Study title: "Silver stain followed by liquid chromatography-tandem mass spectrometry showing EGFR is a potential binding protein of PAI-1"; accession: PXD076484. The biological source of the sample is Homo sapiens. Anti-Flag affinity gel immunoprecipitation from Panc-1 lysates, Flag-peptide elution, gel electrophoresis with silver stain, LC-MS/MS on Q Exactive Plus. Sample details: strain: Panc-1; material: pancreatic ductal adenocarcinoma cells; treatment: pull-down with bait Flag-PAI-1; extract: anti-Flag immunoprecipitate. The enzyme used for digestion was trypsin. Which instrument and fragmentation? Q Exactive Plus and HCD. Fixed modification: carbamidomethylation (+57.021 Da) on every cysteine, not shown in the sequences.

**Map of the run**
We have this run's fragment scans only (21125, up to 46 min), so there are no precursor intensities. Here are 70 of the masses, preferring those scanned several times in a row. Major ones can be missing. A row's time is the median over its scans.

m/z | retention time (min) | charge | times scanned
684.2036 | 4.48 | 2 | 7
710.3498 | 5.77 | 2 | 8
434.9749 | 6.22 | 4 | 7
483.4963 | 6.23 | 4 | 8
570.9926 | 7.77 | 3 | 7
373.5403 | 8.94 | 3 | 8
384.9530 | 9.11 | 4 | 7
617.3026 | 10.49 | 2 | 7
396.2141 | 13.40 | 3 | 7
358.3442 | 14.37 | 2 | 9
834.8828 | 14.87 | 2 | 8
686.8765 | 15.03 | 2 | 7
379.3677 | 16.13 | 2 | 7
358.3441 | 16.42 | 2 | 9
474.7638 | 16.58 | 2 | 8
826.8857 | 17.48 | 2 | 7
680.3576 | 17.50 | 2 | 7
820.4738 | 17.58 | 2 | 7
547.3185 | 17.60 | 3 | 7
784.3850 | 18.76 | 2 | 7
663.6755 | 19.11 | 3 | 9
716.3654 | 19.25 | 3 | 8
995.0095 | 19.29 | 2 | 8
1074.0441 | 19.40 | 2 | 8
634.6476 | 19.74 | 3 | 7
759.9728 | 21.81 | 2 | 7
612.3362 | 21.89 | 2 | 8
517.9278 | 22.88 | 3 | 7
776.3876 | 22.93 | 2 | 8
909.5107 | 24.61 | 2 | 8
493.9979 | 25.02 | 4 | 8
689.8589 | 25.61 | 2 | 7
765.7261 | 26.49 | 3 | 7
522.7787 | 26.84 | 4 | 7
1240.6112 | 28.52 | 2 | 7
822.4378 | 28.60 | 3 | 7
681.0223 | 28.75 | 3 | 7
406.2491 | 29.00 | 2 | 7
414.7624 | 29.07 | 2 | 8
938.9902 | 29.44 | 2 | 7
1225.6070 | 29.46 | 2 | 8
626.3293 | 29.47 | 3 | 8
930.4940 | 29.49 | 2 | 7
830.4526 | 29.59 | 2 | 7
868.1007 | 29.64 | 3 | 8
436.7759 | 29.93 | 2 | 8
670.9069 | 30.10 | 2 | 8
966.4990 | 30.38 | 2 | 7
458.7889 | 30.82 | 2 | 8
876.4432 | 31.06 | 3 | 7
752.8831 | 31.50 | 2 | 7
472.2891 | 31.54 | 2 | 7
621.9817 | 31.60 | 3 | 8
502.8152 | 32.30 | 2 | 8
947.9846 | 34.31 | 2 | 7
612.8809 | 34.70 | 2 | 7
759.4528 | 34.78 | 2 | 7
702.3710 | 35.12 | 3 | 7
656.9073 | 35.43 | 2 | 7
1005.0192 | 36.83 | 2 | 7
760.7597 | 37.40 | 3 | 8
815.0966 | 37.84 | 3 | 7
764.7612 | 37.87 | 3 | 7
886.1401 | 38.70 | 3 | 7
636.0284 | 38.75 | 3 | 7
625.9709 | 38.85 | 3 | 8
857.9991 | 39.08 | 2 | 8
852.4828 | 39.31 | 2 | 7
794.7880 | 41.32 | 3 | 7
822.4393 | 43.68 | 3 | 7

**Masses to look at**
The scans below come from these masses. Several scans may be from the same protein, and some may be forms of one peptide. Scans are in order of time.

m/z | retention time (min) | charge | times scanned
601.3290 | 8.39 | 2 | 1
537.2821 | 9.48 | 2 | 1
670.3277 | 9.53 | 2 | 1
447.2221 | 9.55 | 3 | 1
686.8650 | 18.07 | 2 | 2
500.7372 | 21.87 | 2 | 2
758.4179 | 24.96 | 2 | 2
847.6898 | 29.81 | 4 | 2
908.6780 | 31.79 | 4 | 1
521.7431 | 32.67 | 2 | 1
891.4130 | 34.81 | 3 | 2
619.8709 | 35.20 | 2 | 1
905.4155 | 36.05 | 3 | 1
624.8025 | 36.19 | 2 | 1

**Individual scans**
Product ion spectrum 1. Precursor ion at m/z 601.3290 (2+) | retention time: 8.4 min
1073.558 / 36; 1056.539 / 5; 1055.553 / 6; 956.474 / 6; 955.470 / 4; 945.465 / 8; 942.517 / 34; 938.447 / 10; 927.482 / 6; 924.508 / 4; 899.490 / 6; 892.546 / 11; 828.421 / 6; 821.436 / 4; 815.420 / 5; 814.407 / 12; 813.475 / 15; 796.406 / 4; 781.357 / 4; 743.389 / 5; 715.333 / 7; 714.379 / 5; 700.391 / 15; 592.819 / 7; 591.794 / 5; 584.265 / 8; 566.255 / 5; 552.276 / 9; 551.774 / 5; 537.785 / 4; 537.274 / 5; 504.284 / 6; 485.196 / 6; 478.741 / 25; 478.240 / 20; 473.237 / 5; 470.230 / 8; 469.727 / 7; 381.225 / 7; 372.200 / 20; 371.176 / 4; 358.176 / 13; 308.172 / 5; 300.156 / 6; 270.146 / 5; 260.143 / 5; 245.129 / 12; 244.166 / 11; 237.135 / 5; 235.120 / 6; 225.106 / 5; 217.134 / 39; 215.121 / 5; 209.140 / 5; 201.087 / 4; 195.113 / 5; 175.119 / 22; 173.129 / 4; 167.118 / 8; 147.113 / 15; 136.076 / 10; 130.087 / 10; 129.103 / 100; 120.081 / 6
Identified fragments: 147.113 y1+ +K, 381.225 y3+ +PH, 700.391 y5+ +YR, 813.475 y6+ +I, 942.517 y7+ +E, 1073.558 y8+ +M, 260.143 b2+ +KM, 821.436 b6+, 1055.553 b8+ +PH, 129.103 y1-H2O+, 130.087 y1-NH3+, 924.508 y7-H2O+, 1056.539 y8-NH3+, 371.176 b3-H2O+, 592.819 p-NH3++, 136.076 imm Y
Candidate sequences:
1) KMEIYRPHK, probability 0.99
Source protein: Histone deacetylase 1 (HDAC1, Q13547) (or a close relative)

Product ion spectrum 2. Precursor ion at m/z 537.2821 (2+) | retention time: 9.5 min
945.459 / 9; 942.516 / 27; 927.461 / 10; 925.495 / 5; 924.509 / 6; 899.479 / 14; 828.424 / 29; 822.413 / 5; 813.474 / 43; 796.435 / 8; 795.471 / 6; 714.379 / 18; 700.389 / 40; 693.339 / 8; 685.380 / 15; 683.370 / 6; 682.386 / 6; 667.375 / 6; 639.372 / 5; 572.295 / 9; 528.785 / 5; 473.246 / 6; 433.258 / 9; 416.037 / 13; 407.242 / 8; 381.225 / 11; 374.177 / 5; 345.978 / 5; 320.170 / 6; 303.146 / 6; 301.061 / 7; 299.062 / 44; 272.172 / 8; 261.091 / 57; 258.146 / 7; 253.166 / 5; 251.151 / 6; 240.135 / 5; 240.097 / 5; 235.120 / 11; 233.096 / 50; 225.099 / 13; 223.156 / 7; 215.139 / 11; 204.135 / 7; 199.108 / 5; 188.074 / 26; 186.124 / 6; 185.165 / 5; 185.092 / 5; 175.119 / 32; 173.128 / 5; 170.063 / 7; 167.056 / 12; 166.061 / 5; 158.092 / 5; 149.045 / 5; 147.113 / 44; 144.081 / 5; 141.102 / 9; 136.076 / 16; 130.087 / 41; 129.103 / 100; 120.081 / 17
Against scan 1, this peptide measures about 128.09 Da lighter. The peaks in common include scan 1's y1+, y3+, y5+, y6+ and y7+. Moved by the same mass: that scan's b6+ to 693.339 (b5+ here), b8+ to 927.461 (b7+ here).
Identified fragments: 147.113 y1+ +K, 381.225 y3+ +PH, 700.389 y5+ +YR, 813.474 y6+ +I, 407.242 y6++, 942.516 y7+ +E, 261.091 b2+ +ME, 374.177 b3+ +I, 693.339 b5+ +YR, 927.461 b7+ +PH, 129.103 y1-H2O+, 130.087 y1-NH3+, 683.370 y5-NH3+, 924.509 y7-H2O+, 925.495 y7-NH3+, 233.096 a2+, 235.120 int(PH), 320.170 int(YR), 433.258 int(IYR), 136.076 imm Y
Candidate sequences:
1) MEIYRPHK, probability 0.99
Source protein: Histone deacetylase 1 (HDAC1, Q13547) (or a close relative)

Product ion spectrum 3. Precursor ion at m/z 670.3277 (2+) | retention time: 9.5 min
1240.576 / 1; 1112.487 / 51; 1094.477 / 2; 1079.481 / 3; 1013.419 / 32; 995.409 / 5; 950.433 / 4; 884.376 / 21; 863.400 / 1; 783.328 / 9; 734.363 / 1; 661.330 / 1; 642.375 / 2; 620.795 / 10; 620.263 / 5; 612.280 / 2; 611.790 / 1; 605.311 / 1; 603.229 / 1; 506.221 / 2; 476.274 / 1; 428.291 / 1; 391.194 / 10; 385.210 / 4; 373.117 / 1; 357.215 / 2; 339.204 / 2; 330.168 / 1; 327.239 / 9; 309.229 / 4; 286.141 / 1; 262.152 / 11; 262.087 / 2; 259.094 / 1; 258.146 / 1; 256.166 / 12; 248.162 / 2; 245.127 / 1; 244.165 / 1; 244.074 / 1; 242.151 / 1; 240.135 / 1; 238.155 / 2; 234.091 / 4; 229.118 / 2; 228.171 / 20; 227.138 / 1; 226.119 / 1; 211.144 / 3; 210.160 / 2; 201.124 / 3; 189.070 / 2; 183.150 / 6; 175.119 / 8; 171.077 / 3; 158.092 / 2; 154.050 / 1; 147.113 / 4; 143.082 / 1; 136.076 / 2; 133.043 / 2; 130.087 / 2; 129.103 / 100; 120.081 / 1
Identified fragments: 175.119 y1+ +R, 262.152 y2+ +S, 391.194 y3+ +E, 506.221 y4+ +D, 620.263 y5+ +N, 783.328 y6+ +Y, 884.376 y7+ +T, 1013.419 y8+ +E, 1112.487 y9+ +V, 1240.576 y10+ +K, 620.795 y10++, 228.171 b2+ +VK, 327.239 b3+ +V, 158.092 y1-NH3+, 245.127 y2-NH3+, 995.409 y8-H2O+, 1094.477 y9-H2O+, 611.790 y10-H2O++, 612.280 y10-NH3++, 210.160 b2-H2O+, 211.144 b2-NH3+, 309.229 b3-H2O+, 661.330 p-H2O++, 201.124 int(VE-CO), 229.118 int(VE), 330.168 int(VET), 339.204 int(KVE-H2O), 357.215 int(KVE), 136.076 imm Y
Candidate sequences:
1) VKVETYNDESR, probability 0.99
Source protein: Replication protein A 70 kDa DNA-binding subunit (RPA1, P27694)

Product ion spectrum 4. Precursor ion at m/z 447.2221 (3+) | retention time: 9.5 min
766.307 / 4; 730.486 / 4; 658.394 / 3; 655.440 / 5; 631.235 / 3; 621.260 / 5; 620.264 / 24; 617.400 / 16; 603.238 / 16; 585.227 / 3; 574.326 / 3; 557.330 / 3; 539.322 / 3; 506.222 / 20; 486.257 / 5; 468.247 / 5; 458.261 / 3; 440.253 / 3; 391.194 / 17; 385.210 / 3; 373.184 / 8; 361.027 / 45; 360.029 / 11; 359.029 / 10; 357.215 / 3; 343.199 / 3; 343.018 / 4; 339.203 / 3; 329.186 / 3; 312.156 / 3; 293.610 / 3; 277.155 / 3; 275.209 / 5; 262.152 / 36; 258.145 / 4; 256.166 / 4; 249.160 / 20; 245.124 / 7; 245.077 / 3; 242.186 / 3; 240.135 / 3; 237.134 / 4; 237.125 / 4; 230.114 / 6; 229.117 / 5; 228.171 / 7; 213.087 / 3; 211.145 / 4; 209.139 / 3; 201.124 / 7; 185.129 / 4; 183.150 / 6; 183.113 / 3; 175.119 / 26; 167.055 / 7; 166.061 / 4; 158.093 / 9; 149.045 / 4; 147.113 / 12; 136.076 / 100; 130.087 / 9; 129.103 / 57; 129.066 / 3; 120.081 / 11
Same neutral mass as scan 3, in a different charge state and at about the same time. Shared peaks include that scan's b2+, y1+, y2+, y3+, y4+ and y5+.
Identified fragments: 175.119 y1+ +R, 262.152 y2+ +S, 391.194 y3+ +E, 506.222 y4+ +D, 620.264 y5+ +N, 228.171 b2+ +VK, 557.330 b5+ +VET, 158.093 y1-NH3+, 245.124 y2-NH3+, 373.184 y3-H2O+, 603.238 y5-NH3+, 766.307 y6-NH3+, 211.145 b2-NH3+, 539.322 b5-H2O+, 201.124 int(VE-CO), 229.117 int(VE), 245.077 int(DE), 339.203 int(KVE-H2O), 357.215 int(KVE), 458.261 int(KVET), 136.076 imm Y
Candidate sequences:
1) VKVETYNDESR, probability 0.95
Source protein: Replication protein A 70 kDa DNA-binding subunit (RPA1, P27694)

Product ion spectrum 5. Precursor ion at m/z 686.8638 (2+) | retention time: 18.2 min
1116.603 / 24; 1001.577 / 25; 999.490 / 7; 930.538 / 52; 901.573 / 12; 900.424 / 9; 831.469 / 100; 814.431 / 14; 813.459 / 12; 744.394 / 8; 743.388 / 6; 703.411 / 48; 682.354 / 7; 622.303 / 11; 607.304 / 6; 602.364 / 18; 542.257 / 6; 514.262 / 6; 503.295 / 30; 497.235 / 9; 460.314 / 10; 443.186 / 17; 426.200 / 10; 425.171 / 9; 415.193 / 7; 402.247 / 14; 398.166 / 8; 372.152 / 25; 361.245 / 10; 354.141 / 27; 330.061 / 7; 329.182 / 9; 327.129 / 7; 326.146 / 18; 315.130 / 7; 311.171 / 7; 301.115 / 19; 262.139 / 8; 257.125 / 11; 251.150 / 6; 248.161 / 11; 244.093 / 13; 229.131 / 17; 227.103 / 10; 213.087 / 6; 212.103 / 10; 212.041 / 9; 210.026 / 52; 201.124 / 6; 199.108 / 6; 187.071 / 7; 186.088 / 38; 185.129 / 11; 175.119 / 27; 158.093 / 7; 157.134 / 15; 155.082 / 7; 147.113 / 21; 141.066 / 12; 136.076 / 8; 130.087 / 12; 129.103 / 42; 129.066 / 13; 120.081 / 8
Identified fragments: 175.119 y1+ +R, 402.247 y4+ +GGL, 503.295 y5+ +T, 602.364 y6+ +V, 703.411 y7+ +T, 831.469 y8+ +Q, 930.538 y9+ +V, 1001.577 y10+ +A, 1116.603 y11+ +D, 129.066 b2+ +AG, 186.088 b3+ +G, 257.125 b4+ +A, 372.152 b5+ +D, 443.186 b6+ +A, 542.257 b7+ +V, 813.459 y8-H2O+, 354.141 b5-H2O+, 158.093 a3+, 229.131 a4+, 415.193 a6+, 514.262 a7+, 187.071 int(AD), 201.124 int(TV), 244.093 int(GAD), 301.115 int(GGAD), 311.171 int(VQT-H2O), 315.130 int(GADA), 329.182 int(VQT)
Candidate sequences:
1) AGGADAVQTVTGGLR, probability 0.99
Source protein: EH domain-containing protein 4 (EHD4, Q9H223)

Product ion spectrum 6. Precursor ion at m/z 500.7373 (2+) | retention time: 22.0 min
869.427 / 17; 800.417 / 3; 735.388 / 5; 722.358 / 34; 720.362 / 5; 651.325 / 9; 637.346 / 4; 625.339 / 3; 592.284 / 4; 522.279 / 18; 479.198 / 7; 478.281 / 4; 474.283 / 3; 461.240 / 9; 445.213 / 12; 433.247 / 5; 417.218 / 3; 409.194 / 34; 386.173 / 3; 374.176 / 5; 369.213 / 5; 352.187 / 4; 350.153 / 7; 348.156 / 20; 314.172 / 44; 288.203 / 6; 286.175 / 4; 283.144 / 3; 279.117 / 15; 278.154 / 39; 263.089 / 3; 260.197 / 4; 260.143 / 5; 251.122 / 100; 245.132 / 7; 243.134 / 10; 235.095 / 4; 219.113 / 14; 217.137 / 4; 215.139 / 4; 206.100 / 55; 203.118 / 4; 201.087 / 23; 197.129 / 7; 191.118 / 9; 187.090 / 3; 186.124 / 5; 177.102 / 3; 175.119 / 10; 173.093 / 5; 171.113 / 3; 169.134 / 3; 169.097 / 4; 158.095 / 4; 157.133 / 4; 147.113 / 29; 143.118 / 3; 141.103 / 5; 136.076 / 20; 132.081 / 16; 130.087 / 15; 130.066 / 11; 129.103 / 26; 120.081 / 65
Identified fragments: 147.113 y1+ +K, 278.154 y2+ +M, 409.194 y3+ +M, 522.279 y4+ +I, 651.325 y5+ +E, 722.358 y6+ +A, 869.427 y7+ +F, 279.117 b2+ +MF, 350.153 b3+ +A, 479.198 b4+ +E, 592.284 b5+ +I, 129.103 y1-H2O+, 130.087 y1-NH3+, 260.143 y2-H2O+, 251.122 a2+, 173.093 int(AE-CO), 191.118 int(FA-CO), 201.087 int(AE), 215.139 int(EI-CO), 217.137 int(IM-CO), 219.113 int(FA), 235.095 int(MM-CO), 243.134 int(EI), 245.132 int(IM), 263.089 int(MM), 314.172 int(AEI), 348.156 int(FAE), 374.176 int(EIM), 445.213 int(AEIM), 461.240 int(FAEI), 120.081 imm F
Candidate sequences:
1) MFAEIMMK, probability 0.99
Source protein: U4/U6 small nuclear ribonucleoprotein Prp31 (PRPF31, Q8WWY3)

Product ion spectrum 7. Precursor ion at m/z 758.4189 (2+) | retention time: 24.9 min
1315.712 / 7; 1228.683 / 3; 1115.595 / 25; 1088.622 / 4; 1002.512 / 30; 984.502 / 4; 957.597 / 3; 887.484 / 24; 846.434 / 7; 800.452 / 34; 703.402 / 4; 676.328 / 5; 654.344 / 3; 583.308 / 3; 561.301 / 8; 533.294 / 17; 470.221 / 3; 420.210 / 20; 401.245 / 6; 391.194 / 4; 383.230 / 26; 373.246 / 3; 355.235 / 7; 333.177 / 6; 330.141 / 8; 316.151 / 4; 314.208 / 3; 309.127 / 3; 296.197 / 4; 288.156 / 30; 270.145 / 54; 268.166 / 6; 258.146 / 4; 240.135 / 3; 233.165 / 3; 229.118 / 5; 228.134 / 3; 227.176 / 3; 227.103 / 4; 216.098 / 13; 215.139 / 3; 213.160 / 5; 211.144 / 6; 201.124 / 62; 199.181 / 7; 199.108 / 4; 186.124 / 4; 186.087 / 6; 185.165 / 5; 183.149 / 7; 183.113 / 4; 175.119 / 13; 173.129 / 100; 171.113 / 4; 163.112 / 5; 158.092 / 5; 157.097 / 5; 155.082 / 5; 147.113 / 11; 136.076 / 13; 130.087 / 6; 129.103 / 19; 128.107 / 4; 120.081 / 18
Identified fragments: none made
Candidate sequences: no reliable match

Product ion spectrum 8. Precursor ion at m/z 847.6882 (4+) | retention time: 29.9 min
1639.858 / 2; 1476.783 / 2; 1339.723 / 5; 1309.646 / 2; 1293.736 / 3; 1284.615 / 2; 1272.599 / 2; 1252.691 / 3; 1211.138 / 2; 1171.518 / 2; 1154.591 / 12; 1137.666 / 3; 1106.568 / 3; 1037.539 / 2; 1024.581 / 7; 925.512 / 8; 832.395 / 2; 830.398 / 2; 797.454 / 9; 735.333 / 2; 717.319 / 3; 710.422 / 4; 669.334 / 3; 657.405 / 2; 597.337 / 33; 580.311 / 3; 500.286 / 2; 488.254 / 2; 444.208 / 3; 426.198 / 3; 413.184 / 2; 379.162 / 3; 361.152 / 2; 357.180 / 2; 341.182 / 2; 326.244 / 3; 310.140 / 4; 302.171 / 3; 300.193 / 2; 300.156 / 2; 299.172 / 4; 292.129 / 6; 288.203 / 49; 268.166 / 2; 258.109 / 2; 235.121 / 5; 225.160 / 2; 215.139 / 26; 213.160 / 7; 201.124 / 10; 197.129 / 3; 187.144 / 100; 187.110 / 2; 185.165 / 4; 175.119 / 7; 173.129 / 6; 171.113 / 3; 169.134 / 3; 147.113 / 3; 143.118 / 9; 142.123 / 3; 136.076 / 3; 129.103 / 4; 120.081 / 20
Identified fragments: 175.119 y1+ +R, 288.203 y2+ +L, 500.286 y4+ +PD, 597.337 y5+ +P, 299.172 y5++, 710.422 y6+ +L, 797.454 y7+ +S, 925.512 y8+ +Q, 1024.581 y9+ +V, 1137.666 y10+ +I, 1252.691 y11+ +D, 1339.723 y12+ +S, 1476.783 y13+ +H, 1639.858 y14+ +Y, 1037.539 y18++, 1154.591 y20++ +PH, 1211.138 y21++ +L, 215.139 b2+ +TL, 302.171 b3+ +S, 580.311 y5-NH3+, 197.129 b2-H2O+, 341.182 b4-H2O+, 488.254 b5-H2O+, 187.144 a2+, 173.129 int(LS-CO), 185.165 int(VL-CO), 201.124 int(LS), 213.160 int(VL), 235.121 int(PH), 292.129 int(SGF), 300.193 int(SVL), 310.140 int(PPD), 379.162 int(SGFS), 669.334 int(PHTGYI), 120.081 imm F, 136.076 imm Y
Candidate sequences:
1) TLSGFSSTSVLPHTGYIYHSDIVQSLPPDLR, probability 0.99
Source protein: U4/U6 small nuclear ribonucleoprotein Prp31 (PRPF31, Q8WWY3)

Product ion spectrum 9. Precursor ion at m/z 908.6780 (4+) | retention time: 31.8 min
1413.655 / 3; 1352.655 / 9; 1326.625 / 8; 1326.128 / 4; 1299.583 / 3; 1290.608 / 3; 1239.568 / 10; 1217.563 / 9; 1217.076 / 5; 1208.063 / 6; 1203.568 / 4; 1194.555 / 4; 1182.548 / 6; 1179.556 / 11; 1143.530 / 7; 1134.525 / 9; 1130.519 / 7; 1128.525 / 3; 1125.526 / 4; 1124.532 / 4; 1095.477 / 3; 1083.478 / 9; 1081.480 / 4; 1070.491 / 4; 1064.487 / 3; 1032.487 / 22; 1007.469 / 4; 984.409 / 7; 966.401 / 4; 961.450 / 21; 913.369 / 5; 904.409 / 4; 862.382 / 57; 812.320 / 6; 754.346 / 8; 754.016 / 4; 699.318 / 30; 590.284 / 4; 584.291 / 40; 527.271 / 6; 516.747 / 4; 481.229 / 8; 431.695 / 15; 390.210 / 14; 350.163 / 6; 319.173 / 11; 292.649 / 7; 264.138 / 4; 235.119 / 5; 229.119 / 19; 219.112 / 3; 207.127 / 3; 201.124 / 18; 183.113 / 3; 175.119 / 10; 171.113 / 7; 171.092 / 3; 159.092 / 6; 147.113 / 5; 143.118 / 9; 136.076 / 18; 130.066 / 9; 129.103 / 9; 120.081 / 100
Identified fragments: none made
Candidate sequences: no reliable match

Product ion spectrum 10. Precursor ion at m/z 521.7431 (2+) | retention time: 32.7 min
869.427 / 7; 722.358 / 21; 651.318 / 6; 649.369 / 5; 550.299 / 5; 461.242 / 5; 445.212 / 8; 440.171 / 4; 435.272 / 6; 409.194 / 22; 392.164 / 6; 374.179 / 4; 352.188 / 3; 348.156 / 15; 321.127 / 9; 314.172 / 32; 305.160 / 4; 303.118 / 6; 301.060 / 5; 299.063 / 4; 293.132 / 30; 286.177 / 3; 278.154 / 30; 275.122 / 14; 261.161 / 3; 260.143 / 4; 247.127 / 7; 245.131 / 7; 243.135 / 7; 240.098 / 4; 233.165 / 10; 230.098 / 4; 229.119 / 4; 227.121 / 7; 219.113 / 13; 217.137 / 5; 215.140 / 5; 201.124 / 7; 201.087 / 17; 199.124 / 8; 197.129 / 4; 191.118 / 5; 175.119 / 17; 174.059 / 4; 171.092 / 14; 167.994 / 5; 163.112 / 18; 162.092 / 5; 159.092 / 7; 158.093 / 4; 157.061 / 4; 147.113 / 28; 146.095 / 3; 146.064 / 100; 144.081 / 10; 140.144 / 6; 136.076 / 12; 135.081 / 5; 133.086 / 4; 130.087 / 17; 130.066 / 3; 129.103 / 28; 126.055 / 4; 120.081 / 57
Compared with scan 6, the neutral mass is about 42.01 Da heavier. Recurring here: scan 6's y1+, y2+, y3+, y5+, y6+ and y7+. Moved by the same mass: that scan's b2+ to 321.127, b3+ to 392.164.
Identified fragments: 147.113 y1+ +K, 278.154 y2+ +M, 409.194 y3+ +M, 651.318 y5+ +EI, 722.358 y6+ +A, 869.427 y7+ +F, 174.059 b1+ +(+42.01)-M, 321.127 b2+ +F, 392.164 b3+ +A, 129.103 y1-H2O+, 130.087 y1-NH3+, 260.143 y2-H2O+, 303.118 b2-H2O+, 146.064 a1+, 293.132 a2+, 191.118 int(FA-CO), 201.087 int(AE), 215.140 int(EI-CO), 217.137 int(IM-CO), 219.113 int(FA), 243.135 int(EI), 245.131 int(IM), 314.172 int(AEI), 348.156 int(FAE), 445.212 int(AEIM), 461.242 int(FAEI), 120.081 imm F
Candidate sequences:
1) (+42.01)-MFAEIMMK, probability 0.85
Source protein: U4/U6 small nuclear ribonucleoprotein Prp31 (PRPF31, Q8WWY3)

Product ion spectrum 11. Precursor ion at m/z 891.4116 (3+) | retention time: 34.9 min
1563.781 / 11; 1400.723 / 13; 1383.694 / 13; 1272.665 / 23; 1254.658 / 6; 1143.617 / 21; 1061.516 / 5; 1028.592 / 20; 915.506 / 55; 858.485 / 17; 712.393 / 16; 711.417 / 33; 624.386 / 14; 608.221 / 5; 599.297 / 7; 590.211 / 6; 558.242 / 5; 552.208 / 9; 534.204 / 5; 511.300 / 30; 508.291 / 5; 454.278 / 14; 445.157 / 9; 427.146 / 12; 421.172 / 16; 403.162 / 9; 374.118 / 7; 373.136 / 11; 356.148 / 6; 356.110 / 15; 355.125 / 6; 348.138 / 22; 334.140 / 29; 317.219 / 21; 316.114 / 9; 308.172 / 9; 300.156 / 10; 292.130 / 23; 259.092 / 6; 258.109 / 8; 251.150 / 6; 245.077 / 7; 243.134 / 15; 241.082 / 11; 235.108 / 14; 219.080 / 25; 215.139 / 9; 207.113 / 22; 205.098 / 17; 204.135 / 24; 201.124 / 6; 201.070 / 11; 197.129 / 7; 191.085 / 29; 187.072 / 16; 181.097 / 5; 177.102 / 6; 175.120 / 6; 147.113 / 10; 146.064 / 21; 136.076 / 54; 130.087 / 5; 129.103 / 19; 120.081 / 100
Identified fragments: 147.113 y1+ +K, 204.135 y2+ +G, 317.219 y3+ +L, 454.278 y4+ +H, 511.300 y5+ +G, 624.386 y6+ +L, 711.417 y7+ +S, 858.485 y8+ +F, 915.506 y9+ +G, 1028.592 y10+ +L, 1143.617 y11+ +D, 1272.665 y12+ +E, 1400.723 y13+ +Q, 1563.781 y14+ +Y, 219.080 b2+ +MS, 552.208 b5+ +FGE, 129.103 y1-H2O+, 130.087 y1-NH3+, 1254.658 y12-H2O+, 1383.694 y13-NH3+, 201.070 b2-H2O+, 348.138 b3-H2O+, 534.204 b5-H2O+, 191.085 a2+, 177.102 int(FG-CO), 187.072 int(GE), 201.124 int(SL), 205.098 int(FG), 207.113 int(SF-CO), 215.139 int(EI-CO), 235.108 int(SF), 241.082 int(EE-H2O), 243.134 int(EI), 245.077 int(ED), 251.150 int(HL), 258.109 int(QE), 259.092 int(EE), 292.130 int(YQ), 300.156 int(GEI), 308.172 int(LGH), 316.114 int(EDA), 334.140 int(FGE), 355.125 int(QED-H2O), 356.110 int(EED-H2O), 373.136 int(QED), 374.118 int(EED), 403.162 int(YQE-H2O), 421.172 int(YQE), 445.157 int(EEDA), 120.081 imm F, 136.076 imm Y
Candidate sequences:
1) MSFGEIEEDAYQEDLGFSLGHLGK, probability 0.99
Source protein: U4/U6 small nuclear ribonucleoprotein Prp31 (PRPF31, Q8WWY3)

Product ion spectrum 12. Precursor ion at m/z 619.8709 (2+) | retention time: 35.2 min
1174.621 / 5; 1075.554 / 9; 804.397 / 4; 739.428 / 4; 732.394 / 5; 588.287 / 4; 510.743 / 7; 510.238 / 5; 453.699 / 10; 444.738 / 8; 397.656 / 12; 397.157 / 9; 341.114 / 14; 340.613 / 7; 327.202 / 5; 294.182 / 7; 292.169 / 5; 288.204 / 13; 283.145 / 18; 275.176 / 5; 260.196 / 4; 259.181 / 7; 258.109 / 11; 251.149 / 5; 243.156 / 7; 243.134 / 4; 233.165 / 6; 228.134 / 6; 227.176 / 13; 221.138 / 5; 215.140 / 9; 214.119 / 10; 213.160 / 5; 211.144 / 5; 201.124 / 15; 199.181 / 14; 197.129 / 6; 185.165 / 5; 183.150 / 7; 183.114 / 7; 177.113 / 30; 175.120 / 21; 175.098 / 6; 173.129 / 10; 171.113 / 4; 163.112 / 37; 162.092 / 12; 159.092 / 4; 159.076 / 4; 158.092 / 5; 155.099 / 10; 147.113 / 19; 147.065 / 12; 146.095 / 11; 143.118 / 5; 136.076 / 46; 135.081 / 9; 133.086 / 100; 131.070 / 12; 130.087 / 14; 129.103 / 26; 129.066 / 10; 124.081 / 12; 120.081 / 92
Identified fragments: none made
Candidate sequences: no confident match

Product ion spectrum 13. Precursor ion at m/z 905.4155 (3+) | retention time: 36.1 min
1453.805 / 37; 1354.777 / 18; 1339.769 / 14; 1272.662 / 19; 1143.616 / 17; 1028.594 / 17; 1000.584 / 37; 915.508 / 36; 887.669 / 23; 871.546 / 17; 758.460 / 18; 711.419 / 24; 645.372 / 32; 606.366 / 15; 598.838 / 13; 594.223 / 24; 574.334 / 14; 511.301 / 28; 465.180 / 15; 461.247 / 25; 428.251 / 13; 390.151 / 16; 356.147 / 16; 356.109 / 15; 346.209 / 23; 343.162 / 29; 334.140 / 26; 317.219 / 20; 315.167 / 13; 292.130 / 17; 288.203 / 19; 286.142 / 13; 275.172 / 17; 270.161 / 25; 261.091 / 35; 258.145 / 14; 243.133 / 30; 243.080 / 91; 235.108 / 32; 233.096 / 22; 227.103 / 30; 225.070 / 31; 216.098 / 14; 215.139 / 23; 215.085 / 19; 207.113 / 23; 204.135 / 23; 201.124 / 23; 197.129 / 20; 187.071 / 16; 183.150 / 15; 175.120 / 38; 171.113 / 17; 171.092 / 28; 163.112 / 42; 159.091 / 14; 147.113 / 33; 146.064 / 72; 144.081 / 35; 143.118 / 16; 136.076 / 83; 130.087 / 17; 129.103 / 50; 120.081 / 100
Compared with scan 11, this peptide measures about 42.01 Da heavier. Shared peaks include scan 11's y2+, y3+, y5+, y7+, y9+, y10+, y11+ and y12+. Moved by the same mass: scan 11's b2+ to 261.091, b5+ to 594.223.
Identified fragments: 147.113 y1+ +K, 204.135 y2+ +G, 317.219 y3+ +L, 511.301 y5+ +GH, 711.419 y7+ +SL, 915.508 y9+ +GF, 1028.594 y10+ +L, 1143.616 y11+ +D, 1272.662 y12+ +E, 261.091 b2+ +(+42.01)-MS, 465.180 b4+ +FG, 594.223 b5+ +E, 129.103 y1-H2O+, 130.087 y1-NH3+, 243.080 b2-H2O+, 390.151 b3-H2O+, 146.064 a1+, 233.096 a2+, 143.118 int(LG-CO), 171.113 int(LG), 187.071 int(GE), 201.124 int(SL), 207.113 int(SF-CO), 215.139 int(EI-CO), 235.108 int(SF), 243.133 int(EI), 258.145 int(SLG), 286.142 int(DLG), 292.130 int(YQ), 334.140 int(FGE), 120.081 imm F, 136.076 imm Y
Candidate sequences:
1) (+42.01)-MSFGEIEEDAYQEDLGFSLGHLGK, probability 0.90
Source protein: U4/U6 small nuclear ribonucleoprotein Prp31 (PRPF31, Q8WWY3)

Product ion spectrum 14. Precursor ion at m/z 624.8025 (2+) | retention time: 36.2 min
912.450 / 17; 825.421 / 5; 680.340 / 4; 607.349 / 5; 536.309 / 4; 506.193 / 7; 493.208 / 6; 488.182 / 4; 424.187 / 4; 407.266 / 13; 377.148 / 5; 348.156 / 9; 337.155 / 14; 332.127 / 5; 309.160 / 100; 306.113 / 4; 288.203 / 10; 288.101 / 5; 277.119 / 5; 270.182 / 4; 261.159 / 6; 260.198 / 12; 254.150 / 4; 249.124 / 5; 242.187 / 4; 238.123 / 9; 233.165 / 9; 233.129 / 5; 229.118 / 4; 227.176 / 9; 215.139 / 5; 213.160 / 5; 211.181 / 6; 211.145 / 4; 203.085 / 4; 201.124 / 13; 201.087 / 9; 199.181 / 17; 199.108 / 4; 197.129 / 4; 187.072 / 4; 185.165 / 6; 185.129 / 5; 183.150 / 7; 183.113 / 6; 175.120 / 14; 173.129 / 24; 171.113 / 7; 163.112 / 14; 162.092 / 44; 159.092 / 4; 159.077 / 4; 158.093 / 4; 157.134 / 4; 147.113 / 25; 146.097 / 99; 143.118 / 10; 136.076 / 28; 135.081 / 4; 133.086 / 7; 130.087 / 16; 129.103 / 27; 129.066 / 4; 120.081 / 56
Identified fragments: 147.113 y1+ +K, 260.198 y2+ +L, 407.266 y3+ +F, 536.309 y4+ +E, 607.349 y5+ +A, 825.421 y7+ +SM, 912.450 y8+ +S, 337.155 b2+ +(+26.02)-YF, 424.187 b3+ +S, 129.103 y1-H2O+, 130.087 y1-NH3+, 242.187 y2-H2O+, 493.208 b4-H2O+, 162.092 a1+, 309.160 a2+, 201.087 int(AE), 203.085 int(MA), 233.165 int(FL-CO), 249.124 int(EF-CO), 261.159 int(FL), 277.119 int(EF), 288.101 int(SSM-H2O), 306.113 int(SSM), 332.127 int(MAE), 348.156 int(AEF), 377.148 int(SSMA), 120.081 imm F, 136.076 imm Y
Candidate sequences:
1) (+26.02)-YFSSMAEFLK, probability 0.90
Source protein: U4/U6 small nuclear ribonucleoprotein Prp31 (PRPF31, Q8WWY3)

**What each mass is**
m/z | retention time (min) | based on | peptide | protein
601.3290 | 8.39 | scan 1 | KMEIYRPHK | HDAC1 (or a close relative)
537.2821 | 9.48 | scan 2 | MEIYRPHK | HDAC1 (or a close relative)
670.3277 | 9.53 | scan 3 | VKVETYNDESR | RPA1
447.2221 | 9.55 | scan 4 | VKVETYNDESR | RPA1
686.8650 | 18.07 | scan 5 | AGGADAVQTVTGGLR | EHD4
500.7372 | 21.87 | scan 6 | MFAEIMMK | PRPF31
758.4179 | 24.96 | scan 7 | unknown | -
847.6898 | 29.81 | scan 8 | TLSGFSSTSVLPHTGYIYHSDIVQSLPPDLR | PRPF31
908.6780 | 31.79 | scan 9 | unknown | -
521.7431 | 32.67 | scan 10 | (+42.01)-MFAEIMMK | PRPF31
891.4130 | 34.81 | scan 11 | MSFGEIEEDAYQEDLGFSLGHLGK | PRPF31
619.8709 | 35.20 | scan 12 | unknown | -
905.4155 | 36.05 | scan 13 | (+42.01)-MSFGEIEEDAYQEDLGFSLGHLGK | PRPF31
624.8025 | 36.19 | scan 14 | (+26.02)-YFSSMAEFLK | PRPF31

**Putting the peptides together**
- Scans 1 and 2: 2 peptides of Histone deacetylase 1 (HDAC1, Q13547). These scans cover residues 50-58 of its 482 residues. Each could also come from a close relative.
- Scans 6, 8, 10, 11, 13 and 14: 4 peptides of U4/U6 small nuclear ribonucleoprotein Prp31 (PRPF31, Q8WWY3). These scans cover residues 59-66, 258-288, 378-401 and 479-488 of its 499 residues.